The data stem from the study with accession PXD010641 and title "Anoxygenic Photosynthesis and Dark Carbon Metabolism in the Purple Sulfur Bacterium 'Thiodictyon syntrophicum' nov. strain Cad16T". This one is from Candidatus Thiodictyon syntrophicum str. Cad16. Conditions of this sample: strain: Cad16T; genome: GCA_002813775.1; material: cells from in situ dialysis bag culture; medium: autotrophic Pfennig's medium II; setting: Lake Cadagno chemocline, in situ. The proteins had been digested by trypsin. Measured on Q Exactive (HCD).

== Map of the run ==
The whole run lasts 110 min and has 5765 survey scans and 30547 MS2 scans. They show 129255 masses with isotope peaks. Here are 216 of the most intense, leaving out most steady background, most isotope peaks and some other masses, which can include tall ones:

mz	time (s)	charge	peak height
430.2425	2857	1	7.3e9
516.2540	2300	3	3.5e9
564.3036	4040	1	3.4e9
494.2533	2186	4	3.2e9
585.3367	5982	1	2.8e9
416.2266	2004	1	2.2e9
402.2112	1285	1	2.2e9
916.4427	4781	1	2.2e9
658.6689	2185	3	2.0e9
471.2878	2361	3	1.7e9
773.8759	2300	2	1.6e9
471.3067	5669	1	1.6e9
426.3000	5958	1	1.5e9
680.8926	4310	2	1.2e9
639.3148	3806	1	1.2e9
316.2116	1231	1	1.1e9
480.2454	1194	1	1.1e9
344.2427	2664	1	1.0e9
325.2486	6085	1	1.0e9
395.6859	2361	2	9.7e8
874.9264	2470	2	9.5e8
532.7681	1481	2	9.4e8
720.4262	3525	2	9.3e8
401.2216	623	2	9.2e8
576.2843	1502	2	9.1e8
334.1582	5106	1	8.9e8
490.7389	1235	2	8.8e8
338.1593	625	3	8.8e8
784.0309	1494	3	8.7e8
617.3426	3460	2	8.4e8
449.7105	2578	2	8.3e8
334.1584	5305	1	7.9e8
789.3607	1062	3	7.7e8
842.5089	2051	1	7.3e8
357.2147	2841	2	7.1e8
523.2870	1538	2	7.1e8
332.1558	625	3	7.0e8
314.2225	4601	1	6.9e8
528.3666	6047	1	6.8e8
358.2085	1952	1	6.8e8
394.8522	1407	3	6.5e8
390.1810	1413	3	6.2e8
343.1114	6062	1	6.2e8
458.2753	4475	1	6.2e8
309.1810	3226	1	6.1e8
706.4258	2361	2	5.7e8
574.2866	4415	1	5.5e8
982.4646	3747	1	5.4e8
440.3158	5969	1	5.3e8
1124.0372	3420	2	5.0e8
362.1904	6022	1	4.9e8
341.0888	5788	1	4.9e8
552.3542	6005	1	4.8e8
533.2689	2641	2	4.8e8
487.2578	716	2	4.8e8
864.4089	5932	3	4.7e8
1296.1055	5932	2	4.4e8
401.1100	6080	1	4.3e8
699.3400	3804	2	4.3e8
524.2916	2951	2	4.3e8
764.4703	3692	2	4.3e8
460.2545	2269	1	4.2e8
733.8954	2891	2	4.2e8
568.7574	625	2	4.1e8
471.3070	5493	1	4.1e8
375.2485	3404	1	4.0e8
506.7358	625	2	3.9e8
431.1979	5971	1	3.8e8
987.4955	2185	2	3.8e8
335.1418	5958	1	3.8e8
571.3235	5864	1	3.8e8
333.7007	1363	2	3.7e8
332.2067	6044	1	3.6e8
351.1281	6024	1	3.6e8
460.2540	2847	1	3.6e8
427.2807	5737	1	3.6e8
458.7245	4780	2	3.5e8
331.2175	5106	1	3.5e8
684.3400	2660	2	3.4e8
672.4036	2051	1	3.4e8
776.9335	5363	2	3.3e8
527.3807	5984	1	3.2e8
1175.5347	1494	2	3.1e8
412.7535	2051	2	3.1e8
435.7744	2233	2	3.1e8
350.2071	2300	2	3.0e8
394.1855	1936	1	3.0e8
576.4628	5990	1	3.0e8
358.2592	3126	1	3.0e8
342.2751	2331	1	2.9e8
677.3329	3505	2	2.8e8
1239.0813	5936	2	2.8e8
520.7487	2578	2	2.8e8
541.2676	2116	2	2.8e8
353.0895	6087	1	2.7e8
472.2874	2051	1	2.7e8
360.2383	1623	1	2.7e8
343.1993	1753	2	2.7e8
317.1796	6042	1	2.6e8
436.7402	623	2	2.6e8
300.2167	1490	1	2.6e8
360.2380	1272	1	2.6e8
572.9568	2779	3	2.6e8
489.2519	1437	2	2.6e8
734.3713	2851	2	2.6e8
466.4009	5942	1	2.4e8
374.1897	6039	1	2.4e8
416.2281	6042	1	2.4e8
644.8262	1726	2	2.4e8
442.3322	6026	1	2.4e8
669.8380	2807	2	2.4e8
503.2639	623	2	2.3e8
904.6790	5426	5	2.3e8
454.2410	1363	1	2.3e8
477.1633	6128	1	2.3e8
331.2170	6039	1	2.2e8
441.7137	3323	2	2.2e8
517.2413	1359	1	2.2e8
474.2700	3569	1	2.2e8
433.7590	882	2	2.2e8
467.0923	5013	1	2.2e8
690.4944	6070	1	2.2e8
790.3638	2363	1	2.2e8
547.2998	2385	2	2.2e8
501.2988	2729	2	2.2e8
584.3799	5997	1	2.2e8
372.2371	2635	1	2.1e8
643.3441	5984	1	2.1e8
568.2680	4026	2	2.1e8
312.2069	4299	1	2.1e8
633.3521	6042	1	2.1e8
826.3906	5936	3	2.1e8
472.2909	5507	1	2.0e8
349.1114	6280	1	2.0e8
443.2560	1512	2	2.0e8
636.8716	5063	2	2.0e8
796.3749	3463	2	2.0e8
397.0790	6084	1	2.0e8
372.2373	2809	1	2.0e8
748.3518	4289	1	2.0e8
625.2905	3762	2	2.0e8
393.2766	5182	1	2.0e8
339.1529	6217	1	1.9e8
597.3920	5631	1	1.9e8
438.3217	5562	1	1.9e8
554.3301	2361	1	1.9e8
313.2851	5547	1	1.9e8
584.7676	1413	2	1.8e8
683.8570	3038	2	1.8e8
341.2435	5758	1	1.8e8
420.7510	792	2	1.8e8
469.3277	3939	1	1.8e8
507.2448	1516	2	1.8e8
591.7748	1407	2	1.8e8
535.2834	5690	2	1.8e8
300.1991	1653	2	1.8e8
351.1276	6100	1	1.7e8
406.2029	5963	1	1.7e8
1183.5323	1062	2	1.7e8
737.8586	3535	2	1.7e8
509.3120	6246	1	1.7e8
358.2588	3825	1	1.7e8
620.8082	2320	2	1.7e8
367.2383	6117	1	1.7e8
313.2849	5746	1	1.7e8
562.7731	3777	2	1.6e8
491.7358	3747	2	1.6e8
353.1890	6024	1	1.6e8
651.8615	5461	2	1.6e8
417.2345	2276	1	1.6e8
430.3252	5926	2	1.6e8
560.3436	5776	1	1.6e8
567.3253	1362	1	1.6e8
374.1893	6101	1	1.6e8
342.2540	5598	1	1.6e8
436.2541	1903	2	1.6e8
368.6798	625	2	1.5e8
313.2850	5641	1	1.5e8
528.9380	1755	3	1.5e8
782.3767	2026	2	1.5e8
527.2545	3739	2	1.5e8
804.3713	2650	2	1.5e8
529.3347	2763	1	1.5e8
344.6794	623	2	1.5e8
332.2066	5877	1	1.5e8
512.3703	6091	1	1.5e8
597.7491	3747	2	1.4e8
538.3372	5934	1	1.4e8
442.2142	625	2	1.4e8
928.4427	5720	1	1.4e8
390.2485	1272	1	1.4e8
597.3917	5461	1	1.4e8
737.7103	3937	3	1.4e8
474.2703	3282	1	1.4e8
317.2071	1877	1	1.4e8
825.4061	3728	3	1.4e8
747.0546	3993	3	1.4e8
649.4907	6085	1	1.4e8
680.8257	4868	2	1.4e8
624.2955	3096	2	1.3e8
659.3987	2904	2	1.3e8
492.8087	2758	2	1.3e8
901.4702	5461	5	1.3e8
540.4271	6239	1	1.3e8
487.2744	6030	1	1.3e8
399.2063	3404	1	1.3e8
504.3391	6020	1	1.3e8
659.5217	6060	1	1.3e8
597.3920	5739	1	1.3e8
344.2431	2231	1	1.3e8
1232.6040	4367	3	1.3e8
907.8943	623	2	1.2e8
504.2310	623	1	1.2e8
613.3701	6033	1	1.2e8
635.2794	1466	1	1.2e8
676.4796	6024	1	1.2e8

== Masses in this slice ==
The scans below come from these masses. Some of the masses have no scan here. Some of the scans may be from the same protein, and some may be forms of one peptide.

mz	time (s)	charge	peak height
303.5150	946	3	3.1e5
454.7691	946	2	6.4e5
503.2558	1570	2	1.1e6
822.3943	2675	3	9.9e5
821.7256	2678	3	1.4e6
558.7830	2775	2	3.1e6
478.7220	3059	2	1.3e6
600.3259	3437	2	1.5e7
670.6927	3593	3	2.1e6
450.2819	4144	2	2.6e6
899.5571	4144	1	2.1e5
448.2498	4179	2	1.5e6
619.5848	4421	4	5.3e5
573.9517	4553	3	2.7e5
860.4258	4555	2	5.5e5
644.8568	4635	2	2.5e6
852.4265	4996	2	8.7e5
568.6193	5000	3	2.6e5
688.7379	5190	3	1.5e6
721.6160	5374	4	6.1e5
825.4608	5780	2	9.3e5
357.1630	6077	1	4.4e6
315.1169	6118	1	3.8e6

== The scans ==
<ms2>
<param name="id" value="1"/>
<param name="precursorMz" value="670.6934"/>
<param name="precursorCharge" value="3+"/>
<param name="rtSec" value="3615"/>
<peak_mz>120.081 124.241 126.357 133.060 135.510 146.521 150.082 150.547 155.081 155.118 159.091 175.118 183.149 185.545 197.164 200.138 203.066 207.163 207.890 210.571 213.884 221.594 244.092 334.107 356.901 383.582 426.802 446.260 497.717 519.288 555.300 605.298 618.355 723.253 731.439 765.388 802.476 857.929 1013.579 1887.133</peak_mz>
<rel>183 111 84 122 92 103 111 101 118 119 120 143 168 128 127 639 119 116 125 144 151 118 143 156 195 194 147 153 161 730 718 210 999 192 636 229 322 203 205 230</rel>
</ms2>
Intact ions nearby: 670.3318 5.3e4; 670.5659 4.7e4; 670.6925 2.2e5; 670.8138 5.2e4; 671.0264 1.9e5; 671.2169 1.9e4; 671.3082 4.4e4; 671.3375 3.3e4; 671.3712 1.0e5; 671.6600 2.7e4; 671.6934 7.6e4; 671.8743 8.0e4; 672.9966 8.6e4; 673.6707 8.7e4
Leading candidate: NILAHSEISDQALVSSVAR
Confidence in the match: 0.90
Lower-ranked matches: none close
Ion assignments: y1 = 175.118, a2 = 200.138, int. SD = 203.066, int. DQ = 244.092, y5 = 519.288, y6 = 618.355, y7 = 731.439, b7 = 765.388, y8 = 802.476

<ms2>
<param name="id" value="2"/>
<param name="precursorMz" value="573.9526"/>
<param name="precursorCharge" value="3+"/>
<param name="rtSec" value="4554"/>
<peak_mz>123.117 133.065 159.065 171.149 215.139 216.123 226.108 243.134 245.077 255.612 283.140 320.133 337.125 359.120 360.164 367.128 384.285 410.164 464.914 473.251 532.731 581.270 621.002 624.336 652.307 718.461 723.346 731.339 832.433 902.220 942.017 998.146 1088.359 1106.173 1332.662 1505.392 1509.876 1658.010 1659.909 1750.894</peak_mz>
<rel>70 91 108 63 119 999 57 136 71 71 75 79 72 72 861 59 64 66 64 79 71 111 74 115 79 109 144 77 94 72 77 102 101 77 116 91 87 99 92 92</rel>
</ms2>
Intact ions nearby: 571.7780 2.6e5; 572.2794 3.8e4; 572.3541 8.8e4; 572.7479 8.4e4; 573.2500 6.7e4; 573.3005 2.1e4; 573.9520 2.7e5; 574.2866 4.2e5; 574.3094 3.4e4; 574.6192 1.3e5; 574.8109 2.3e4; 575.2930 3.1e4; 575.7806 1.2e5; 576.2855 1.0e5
Leading candidate: LEVPANLMEAATM[+15.9949]TGR
Confidence in the match: 0.90
Lower-ranked matches: none close
Ion assignments: a2 = 215.139, b2 = 243.134, y5 = 581.270, b6 = 624.336, y6 = 652.307, y7 = 723.346

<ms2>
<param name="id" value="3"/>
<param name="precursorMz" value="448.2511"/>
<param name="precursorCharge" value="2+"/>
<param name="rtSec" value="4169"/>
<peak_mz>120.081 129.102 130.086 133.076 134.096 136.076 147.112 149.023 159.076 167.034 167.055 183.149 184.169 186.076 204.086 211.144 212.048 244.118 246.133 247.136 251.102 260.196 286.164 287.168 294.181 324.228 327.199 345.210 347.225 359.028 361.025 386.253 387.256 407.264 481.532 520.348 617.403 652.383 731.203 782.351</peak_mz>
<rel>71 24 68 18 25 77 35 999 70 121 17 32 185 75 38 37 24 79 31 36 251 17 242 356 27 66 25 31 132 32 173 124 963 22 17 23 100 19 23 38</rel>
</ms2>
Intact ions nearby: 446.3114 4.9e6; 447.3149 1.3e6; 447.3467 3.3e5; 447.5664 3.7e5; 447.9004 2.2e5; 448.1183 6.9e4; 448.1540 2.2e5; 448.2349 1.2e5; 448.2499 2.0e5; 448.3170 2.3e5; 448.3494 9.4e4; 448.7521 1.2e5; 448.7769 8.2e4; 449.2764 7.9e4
Leading candidate: DYPILFK
Confidence in the match: 0.90
Lower-ranked matches: none close
Ion assignments: Imm-F = 120.081, y1-18 = 129.102, y1-17 = 130.086, Imm-Y = 136.076, y1 = 147.112, a2 = 251.102, y2 = 294.181, y3 = 407.264, y4 = 520.348, y5 = 617.403

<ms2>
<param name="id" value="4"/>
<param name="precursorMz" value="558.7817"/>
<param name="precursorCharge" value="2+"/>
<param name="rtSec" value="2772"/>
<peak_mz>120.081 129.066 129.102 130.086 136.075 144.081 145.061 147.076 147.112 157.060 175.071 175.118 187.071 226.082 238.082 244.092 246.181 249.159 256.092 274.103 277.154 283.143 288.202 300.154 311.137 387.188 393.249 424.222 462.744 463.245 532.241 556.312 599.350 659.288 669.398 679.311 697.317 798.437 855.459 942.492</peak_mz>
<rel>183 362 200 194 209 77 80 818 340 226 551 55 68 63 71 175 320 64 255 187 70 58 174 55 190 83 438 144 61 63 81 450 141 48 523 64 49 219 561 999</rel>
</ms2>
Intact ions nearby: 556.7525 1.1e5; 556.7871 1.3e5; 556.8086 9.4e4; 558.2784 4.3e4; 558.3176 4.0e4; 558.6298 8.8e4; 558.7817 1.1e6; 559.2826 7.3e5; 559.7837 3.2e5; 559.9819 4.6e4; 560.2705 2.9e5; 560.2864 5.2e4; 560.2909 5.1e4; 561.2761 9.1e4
Leading candidate: SSSGELYFVK
Confidence in the match: 0.99
Lower-ranked matches: none close
Ion assignments: Imm-F = 120.081, y1-18 = 129.102, y1-17 = 130.086, Imm-Y = 136.075, int. SG = 145.061, a2 = 147.076, y1 = 147.112, b2-18 = 157.060, b2 = 175.071, int. GE = 187.071, b3-18 = 244.092, y2 = 246.181, int. LY-28 = 249.159, int. SGE-18 = 256.092, int. SGE = 274.103, int. LY = 277.154, int. YF-28 = 283.143, int. GEL = 300.154, int. YF = 311.137, int. SGEL = 387.188, y3 = 393.249, int. LYF = 424.222, y8-18^2+ = 462.744, y8-18^2+ 13C = 463.245, y4 = 556.312, y5 = 669.398, y6 = 798.437, y7 = 855.459, y8 = 942.492

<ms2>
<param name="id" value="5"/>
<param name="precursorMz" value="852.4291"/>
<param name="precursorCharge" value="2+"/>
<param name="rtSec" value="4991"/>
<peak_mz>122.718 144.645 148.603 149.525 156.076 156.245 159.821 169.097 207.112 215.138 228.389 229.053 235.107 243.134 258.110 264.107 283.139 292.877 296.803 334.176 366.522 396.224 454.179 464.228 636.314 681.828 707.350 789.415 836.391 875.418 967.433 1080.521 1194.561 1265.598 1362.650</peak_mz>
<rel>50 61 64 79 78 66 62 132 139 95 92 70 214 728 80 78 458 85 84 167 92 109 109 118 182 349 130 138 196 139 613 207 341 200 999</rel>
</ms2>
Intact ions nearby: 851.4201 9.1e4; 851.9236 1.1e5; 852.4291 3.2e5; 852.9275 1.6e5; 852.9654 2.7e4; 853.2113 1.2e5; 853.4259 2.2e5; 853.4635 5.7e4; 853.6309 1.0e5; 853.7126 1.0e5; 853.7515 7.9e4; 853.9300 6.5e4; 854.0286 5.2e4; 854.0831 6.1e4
Compared with scan 2, the neutral mass is about 15.99 Da lighter. Shared peaks include scan 2's b2. Moved by the same mass: scan 2's y6 to 636.314, y7 to 707.350.
Leading candidate: LEVPANLMEAATMTGR
Confidence in the match: 0.99
Lower-ranked matches: none close
Ion assignments: int. PA = 169.097, a2 = 215.138, b2 = 243.134, int. PAN = 283.139, int. PANL = 396.224, y4 = 464.228, y6 = 636.314, y13^2+ = 681.828, y7 = 707.350, y8 = 836.391, y9 = 967.433, y10 = 1080.521, y11 = 1194.561, y12 = 1265.598, y13 = 1362.650

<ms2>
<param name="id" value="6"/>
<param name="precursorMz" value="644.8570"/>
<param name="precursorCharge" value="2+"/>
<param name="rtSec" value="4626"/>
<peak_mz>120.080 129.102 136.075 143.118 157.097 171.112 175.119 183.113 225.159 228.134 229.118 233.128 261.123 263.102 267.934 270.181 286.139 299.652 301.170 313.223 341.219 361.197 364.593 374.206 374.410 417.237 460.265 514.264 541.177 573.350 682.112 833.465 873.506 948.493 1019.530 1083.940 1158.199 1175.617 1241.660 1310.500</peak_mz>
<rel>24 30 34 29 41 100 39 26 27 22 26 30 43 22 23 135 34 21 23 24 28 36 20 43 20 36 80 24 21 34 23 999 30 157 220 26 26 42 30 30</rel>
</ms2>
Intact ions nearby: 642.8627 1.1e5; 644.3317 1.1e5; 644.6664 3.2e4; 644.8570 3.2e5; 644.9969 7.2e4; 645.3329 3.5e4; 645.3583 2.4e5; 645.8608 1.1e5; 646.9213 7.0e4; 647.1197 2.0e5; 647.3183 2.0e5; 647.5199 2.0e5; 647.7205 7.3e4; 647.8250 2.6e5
Leading candidate: LGVADPYIVWR
Confidence in the match: 0.99
Lower-ranked matches: none close
Ion assignments: int. GV-28 = 129.102, Imm-Y = 136.075, a2 = 143.118, int. GV = 157.097, b2 = 171.112, y1 = 175.119, int. GVA = 228.134, int. PY-28 = 233.128, int. PY = 261.123, b3 = 270.181, int. VAD = 286.139, a4 = 313.223, b4 = 341.219, y2 = 361.197, int. PYI = 374.206, y6^2+ = 417.237, y3 = 460.265, y4 = 573.350, y6 = 833.465, y7 = 948.493, y8 = 1019.530, y10 = 1175.617

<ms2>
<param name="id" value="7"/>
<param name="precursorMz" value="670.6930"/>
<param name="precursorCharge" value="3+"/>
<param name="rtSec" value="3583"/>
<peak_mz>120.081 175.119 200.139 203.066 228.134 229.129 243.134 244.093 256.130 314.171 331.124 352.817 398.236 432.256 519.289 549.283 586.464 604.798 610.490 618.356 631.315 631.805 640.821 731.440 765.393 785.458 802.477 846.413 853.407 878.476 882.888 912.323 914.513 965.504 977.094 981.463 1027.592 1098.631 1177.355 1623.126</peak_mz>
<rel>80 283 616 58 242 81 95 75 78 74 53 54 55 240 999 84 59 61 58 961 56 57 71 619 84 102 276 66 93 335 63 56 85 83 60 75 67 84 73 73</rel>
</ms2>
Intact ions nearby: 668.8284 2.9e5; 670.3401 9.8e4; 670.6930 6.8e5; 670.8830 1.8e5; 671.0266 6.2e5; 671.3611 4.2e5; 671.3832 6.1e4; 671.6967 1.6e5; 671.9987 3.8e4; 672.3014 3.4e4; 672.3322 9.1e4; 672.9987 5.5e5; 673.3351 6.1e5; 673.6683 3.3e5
The same precursor as scan 1. Recurring here: that scan's b7, y1, y5, y6, y7 and y8.
Leading candidate: NILAHSEISDQALVSSVAR
Confidence in the match: 0.99
Lower-ranked matches: none close
Ion assignments: y1 = 175.119, a2 = 200.139, int. SD = 203.066, b2 = 228.134, y2-17 = 229.129, int. EI = 243.134, int. DQ = 244.093, int. SDQ = 331.124, y4 = 432.256, y5 = 519.289, b11^2+ = 604.798, y6 = 618.356, b12-18^2+ = 631.315, b12-17^2+ = 631.805, y7 = 731.440, b7 = 765.393, y8-17 = 785.458, y8 = 802.477, b8 = 878.476, b9 = 965.504

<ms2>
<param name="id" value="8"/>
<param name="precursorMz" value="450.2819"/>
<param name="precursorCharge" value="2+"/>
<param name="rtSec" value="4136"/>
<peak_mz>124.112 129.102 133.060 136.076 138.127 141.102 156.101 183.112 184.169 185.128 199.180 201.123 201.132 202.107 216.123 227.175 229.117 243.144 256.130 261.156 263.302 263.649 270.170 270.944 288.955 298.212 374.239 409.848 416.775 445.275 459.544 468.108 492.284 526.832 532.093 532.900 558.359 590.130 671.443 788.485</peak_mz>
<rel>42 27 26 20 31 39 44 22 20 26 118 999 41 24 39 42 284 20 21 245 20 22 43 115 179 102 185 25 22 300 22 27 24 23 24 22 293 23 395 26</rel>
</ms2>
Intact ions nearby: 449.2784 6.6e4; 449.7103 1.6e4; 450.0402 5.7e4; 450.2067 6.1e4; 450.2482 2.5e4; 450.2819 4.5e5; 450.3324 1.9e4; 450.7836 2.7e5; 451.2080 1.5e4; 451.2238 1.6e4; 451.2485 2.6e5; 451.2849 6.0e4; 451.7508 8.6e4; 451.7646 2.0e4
Leading candidate: DILIALGGK
Confidence in the match: 0.99
Lower-ranked matches: none close
Ion assignments: y1-18 = 129.102, int. IA = 185.128, int. IL-28 = 199.180, a2 = 201.123, int. IL = 227.175, b2 = 229.117, y3-18 = 243.144, y3 = 261.156, int. LIA = 298.212, y4 = 374.239, y5 = 445.275, y6 = 558.359, y7 = 671.443

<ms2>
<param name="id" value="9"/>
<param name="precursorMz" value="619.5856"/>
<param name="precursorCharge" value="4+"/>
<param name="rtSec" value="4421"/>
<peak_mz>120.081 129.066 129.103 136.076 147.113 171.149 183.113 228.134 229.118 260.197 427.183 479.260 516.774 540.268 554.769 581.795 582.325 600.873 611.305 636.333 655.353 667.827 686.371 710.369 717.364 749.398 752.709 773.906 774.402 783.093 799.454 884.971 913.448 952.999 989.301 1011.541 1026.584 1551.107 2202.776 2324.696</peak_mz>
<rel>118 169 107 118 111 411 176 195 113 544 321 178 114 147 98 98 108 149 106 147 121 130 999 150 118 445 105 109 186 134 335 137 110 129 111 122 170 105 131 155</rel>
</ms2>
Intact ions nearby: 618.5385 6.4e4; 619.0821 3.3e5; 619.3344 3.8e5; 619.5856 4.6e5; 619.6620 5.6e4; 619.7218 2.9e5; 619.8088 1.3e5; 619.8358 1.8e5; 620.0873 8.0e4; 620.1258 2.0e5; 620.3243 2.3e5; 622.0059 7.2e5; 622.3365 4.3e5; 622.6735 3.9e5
Leading candidate: GAVVELHAYAVEAHNLLPEAEIK as its M+2 isotope
Confidence in the match: 0.90
Lower-ranked matches: none close
Ion assignments: b2 = 129.066, y1-18 = 129.103, Imm-Y = 136.076, y1 = 147.113, b3 = 228.134, int. VE = 229.118, y2 = 260.197, int. PEAE = 427.183, int. VELH = 479.260, int. PEAEI = 540.268, y10^2+ = 582.325, y6 = 686.371, y20^3+ = 749.398, y7 = 799.454, y17^2+ = 952.999, y9 = 1026.584

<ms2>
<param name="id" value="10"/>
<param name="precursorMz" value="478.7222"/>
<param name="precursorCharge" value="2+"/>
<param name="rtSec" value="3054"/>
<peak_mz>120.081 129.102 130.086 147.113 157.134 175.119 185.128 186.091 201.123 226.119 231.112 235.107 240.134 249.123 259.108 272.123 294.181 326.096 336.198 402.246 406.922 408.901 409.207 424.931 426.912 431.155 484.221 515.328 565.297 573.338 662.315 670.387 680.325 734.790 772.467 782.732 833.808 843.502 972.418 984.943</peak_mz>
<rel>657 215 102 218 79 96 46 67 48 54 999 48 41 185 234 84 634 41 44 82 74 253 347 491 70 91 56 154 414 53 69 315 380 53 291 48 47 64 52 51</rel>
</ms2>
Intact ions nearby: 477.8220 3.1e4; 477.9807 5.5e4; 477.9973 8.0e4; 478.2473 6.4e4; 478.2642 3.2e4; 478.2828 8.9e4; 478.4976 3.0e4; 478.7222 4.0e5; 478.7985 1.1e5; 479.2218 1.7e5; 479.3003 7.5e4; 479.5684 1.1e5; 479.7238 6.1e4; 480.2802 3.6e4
Leading candidate: EFDGVDFK
Confidence in the match: 0.95
Lower-ranked matches: none close
Ion assignments: Imm-F = 120.081, y1-18 = 129.102, y1-17 = 130.086, y1 = 147.113, a2 = 249.123, b2-18 = 259.108, int. DGV = 272.123, y2 = 294.181, y3 = 409.207, b4-18 = 431.155, y5 = 565.297, y6-18 = 662.315, y6 = 680.325

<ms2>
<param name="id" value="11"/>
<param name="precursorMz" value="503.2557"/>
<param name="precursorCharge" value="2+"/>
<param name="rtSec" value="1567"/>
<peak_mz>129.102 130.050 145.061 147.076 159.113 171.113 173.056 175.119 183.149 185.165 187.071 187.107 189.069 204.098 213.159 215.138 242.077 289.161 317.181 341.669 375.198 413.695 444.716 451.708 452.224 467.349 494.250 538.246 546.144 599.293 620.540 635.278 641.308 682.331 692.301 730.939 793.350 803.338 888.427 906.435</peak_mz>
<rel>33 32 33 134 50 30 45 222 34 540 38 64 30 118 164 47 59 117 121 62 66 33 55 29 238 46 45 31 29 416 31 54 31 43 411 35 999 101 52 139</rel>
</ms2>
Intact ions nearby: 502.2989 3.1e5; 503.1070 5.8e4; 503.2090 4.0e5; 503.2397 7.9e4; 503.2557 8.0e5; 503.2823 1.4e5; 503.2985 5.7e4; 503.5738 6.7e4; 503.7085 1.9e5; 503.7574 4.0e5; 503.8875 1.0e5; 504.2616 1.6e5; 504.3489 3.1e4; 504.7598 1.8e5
Leading candidate: VLTGMEAER
Confidence in the match: 0.99
Lower-ranked matches: none close
Ion assignments: y1 = 175.119, a2 = 185.165, int. GM = 189.069, b2 = 213.159, int. LT = 215.138, y3 = 375.198, y8-18^2+ = 444.716, p-18^2+ = 494.250, y5 = 635.278, y6 = 692.301, y7 = 793.350, y8-18 = 888.427, y8 = 906.435

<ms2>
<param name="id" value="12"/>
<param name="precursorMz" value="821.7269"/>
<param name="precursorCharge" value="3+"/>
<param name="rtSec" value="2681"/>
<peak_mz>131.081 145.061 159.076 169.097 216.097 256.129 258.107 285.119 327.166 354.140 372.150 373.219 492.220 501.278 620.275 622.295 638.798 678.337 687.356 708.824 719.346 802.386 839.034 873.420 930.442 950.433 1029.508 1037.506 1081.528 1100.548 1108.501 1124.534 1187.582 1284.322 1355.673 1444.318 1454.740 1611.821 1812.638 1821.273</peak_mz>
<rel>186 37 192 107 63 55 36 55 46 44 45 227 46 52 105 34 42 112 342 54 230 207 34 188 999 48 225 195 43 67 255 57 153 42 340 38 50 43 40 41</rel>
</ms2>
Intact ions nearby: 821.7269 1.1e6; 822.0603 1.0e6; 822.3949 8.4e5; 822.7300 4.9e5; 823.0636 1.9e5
Leading candidate: SAGSSPGEAHQVPASAVGADWQPTR
Confidence in the match: 0.99
Lower-ranked matches: none close
Ion assignments: a2 = 131.081, int. GS = 145.061, b2 = 159.076, int. PA = 169.097, b3 = 216.097, int. PAS = 256.129, int. GEA = 258.107, b4-18 = 285.119, int. QPT = 327.166, b5-18 = 372.150, y3 = 373.219, int. PGEAH = 492.220, y4 = 501.278, int. PGEAHQ = 620.275, b14^2+ = 638.798, y13^2+ = 678.337, y5 = 687.356, b16-18^2+ = 708.824, y6 = 802.386, y7 = 873.420, y8 = 930.442, y9 = 1029.508, y20^2+ = 1037.506, y10 = 1100.548, b12 = 1108.501, y22^2+ = 1124.534, y11 = 1187.582, y13 = 1355.673, y14 = 1454.740

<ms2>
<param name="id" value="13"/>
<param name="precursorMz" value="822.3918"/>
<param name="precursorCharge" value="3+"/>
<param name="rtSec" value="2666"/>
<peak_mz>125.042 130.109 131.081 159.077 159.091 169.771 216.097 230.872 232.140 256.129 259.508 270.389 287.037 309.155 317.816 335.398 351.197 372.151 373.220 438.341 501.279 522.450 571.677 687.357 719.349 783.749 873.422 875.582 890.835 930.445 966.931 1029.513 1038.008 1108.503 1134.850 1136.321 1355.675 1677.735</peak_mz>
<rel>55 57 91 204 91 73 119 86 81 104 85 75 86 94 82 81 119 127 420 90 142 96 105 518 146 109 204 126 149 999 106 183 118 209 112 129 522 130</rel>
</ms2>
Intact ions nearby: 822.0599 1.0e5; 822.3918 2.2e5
Leading candidate: SAGSSPGEAHQVPASAVGADWQPTR as its M+2 isotope
Confidence in the match: 0.85
Lower-ranked matches: none close
Ion assignments: a2 = 131.081, b2 = 159.077, Imm-W = 159.091, b3 = 216.097, int. PAS = 256.129, b5-18 = 372.151, y3 = 373.220, y4 = 501.279, y5 = 687.357, y7 = 873.422, y8 = 930.445, y9 = 1029.513, b12 = 1108.503, y13 = 1355.675

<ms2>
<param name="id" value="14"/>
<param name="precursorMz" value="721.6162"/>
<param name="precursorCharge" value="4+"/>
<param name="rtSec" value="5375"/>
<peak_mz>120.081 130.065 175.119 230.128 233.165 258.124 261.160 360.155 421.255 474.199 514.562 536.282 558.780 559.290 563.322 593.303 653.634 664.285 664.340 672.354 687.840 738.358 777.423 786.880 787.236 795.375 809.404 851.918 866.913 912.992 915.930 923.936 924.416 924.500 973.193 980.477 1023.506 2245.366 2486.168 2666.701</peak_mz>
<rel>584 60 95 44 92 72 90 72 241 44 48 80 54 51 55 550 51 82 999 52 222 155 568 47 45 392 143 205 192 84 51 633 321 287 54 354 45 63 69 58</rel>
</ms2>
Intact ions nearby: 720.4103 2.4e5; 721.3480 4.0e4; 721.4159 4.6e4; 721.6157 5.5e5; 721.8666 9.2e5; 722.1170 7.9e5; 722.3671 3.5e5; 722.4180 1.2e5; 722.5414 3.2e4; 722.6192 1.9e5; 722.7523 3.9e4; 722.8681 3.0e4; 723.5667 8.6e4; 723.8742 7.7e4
Leading candidate: WAPGDHAGRPGVATPFDNLFLAGDFVR
Confidence in the match: 0.90
Lower-ranked matches: none close
Ion assignments: Imm-F = 120.081, y1 = 175.119, a2 = 230.128, int. LF-28 = 233.165, b2 = 258.124, int. LF = 261.160, int. PFD = 360.155, y3 = 421.255, int. PFDN = 474.199, y4 = 536.282, y5 = 593.303, b6 = 664.285, y6 = 664.340, y7 = 777.423, b16^2+ = 809.404, b17^2+ = 866.913, b18^2+ = 923.936, y8 = 924.500, b19^2+ = 980.477

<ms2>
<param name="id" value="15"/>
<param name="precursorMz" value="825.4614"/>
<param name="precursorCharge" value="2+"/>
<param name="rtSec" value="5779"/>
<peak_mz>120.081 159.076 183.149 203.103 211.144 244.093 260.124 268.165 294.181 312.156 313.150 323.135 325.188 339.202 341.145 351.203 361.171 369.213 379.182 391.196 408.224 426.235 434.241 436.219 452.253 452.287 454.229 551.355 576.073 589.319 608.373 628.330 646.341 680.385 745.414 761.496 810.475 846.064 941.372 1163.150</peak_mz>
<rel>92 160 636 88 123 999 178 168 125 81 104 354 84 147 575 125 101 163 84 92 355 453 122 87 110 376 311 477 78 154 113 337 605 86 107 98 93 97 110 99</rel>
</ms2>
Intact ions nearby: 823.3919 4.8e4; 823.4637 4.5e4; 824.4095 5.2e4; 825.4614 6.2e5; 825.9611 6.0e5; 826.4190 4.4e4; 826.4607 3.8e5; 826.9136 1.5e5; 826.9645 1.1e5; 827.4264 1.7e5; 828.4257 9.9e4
Leading candidate: ENPIPAVALVGPLTTGT
Confidence in the match: 0.90
Lower-ranked matches: none close
Ion assignments: y2-18 = 159.076, int. PI-28 = 183.149, int. TT = 203.103, int. PI = 211.144, b2 = 244.093, y3-18 = 260.124, int. PAV = 268.165, a3 = 313.150, b3-18 = 323.135, int. NPI = 325.188, int. PAVA = 339.202, b3 = 341.145, y4-18 = 361.171, int. GPLT = 369.213, y4 = 379.182, a4 = 426.235, b4-18 = 436.219, int. PAVAL = 452.287, b4 = 454.229, int. PAVALV = 551.355, y6 = 589.319, y7-18 = 628.330, y7 = 646.341, y8 = 745.414

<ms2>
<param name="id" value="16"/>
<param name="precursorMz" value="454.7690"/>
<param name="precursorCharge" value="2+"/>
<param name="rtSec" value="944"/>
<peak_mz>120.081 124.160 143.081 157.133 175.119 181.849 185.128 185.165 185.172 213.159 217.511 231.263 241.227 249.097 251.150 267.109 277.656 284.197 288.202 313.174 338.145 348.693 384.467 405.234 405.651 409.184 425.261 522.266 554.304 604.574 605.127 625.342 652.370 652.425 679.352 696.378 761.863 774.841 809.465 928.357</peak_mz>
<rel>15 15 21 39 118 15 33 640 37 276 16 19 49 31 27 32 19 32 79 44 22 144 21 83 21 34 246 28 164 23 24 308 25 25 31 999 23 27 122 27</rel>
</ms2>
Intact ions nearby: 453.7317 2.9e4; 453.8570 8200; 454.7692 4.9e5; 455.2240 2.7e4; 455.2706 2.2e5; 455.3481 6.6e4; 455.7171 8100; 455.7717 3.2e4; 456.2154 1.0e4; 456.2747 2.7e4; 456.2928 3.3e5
Leading candidate: VLAAEHLR
Confidence in the match: 0.99
Lower-ranked matches: none close
Ion assignments: int. AA = 143.081, int. LA-28 = 157.133, y1 = 175.119, int. LA = 185.128, a2 = 185.165, b2 = 213.159, int. EH-18 = 249.097, int. HL = 251.150, int. EH = 267.109, y4^2+ = 277.656, b3 = 284.197, y2 = 288.202, y5^2+ = 313.174, int. AEH = 338.145, y6^2+ = 348.693, y7^2+ = 405.234, int. AAEH = 409.184, y3 = 425.261, y4 = 554.304, y5 = 625.342, y6-17 = 679.352, y6 = 696.378, y7 = 809.465

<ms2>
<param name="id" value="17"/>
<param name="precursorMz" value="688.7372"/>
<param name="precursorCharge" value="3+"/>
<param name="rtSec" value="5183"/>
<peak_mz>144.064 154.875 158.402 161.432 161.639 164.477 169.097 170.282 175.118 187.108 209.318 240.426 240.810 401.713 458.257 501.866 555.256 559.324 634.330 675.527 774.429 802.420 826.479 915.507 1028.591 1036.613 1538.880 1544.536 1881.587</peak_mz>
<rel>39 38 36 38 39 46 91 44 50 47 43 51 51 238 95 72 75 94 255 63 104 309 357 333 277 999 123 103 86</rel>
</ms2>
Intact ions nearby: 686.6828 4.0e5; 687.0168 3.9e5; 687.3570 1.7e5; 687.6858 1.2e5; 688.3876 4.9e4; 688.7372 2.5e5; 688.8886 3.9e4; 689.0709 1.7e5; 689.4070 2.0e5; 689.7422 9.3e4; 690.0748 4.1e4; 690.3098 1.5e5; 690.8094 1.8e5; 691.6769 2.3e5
Leading candidate: HGLPTAGPAILPLPAVAAELR
Confidence in the match: 0.90
Lower-ranked matches: none close
Ion assignments: int. PA = 169.097, y1 = 175.118, b9^2+ = 401.713, b10^2+ = 458.257, y5 = 559.324, b7 = 634.330, a9 = 774.429, b9 = 802.420, y8 = 826.479, b10 = 915.507, b11 = 1028.591, y10 = 1036.613

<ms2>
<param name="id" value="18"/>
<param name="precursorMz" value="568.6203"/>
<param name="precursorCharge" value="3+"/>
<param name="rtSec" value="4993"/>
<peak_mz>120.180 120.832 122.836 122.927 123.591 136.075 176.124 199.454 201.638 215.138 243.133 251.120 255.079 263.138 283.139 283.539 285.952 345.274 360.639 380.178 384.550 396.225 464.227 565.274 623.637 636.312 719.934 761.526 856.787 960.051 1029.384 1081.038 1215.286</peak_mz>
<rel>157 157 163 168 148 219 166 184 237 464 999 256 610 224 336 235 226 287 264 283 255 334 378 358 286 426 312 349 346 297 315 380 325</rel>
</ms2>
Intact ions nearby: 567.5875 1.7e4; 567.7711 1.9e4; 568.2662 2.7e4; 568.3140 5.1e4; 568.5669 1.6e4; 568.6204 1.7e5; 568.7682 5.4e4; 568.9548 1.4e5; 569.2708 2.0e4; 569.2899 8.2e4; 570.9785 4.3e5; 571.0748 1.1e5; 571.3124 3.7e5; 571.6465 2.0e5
The same neutral mass as scan 5, at another charge and at about the same time. Shared peaks include that scan's b2, y4 and y6.
Leading candidate: LEVPANLMEAATMTGR
Confidence in the match: 0.90
Lower-ranked matches: none close
Ion assignments: a2 = 215.138, b2 = 243.133, y5^2+ = 283.139, int. PANL = 396.225, y4 = 464.227, y5 = 565.274, y6 = 636.312

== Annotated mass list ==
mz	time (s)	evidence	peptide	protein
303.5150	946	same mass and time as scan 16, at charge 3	VLAAEHLR	crtU
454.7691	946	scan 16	VLAAEHLR	crtU
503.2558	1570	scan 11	VLTGMEAER	crtU
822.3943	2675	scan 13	SAGSSPGEAHQVPASAVGADWQPTR as its M+2 isotope	crtU
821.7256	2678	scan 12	SAGSSPGEAHQVPASAVGADWQPTR	crtU
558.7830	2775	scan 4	SSSGELYFVK	crtU
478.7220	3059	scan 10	EFDGVDFK	crtU
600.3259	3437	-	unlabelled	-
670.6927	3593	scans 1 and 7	NILAHSEISDQALVSSVAR	crtU
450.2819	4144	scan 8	DILIALGGK	crtU
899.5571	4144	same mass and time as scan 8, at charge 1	DILIALGGK	crtU
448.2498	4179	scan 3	DYPILFK	crtU
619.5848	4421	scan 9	GAVVELHAYAVEAHNLLPEAEIK as its M+2 isotope	crtU
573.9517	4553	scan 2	LEVPANLMEAATM[+15.9949]TGR	crtU
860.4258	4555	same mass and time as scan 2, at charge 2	LEVPANLMEAATM[+15.9949]TGR	crtU
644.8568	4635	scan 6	LGVADPYIVWR	crtU
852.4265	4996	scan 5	LEVPANLMEAATMTGR	crtU
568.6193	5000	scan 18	LEVPANLMEAATMTGR	crtU
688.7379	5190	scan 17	HGLPTAGPAILPLPAVAAELR	crtU
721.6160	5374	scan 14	WAPGDHAGRPGVATPFDNLFLAGDFVR	crtU
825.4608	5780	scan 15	ENPIPAVALVGPLTTGT	crtU
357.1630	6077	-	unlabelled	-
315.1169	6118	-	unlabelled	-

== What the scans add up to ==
- Scans 1, 2, 3, 4, 5, 6, 7, 8, 9, 10, 11, 12, 13, 14, 15, 16, 17 and 18: 14 peptides of CrtU (crtU, G3G009, Candidatus Thiodictyon). These scans cover residues 137-143, 197-204, 272-289, 304-338, 380-400, 433-462, 507-529, 562-604 and 610-634 of its 634 residues.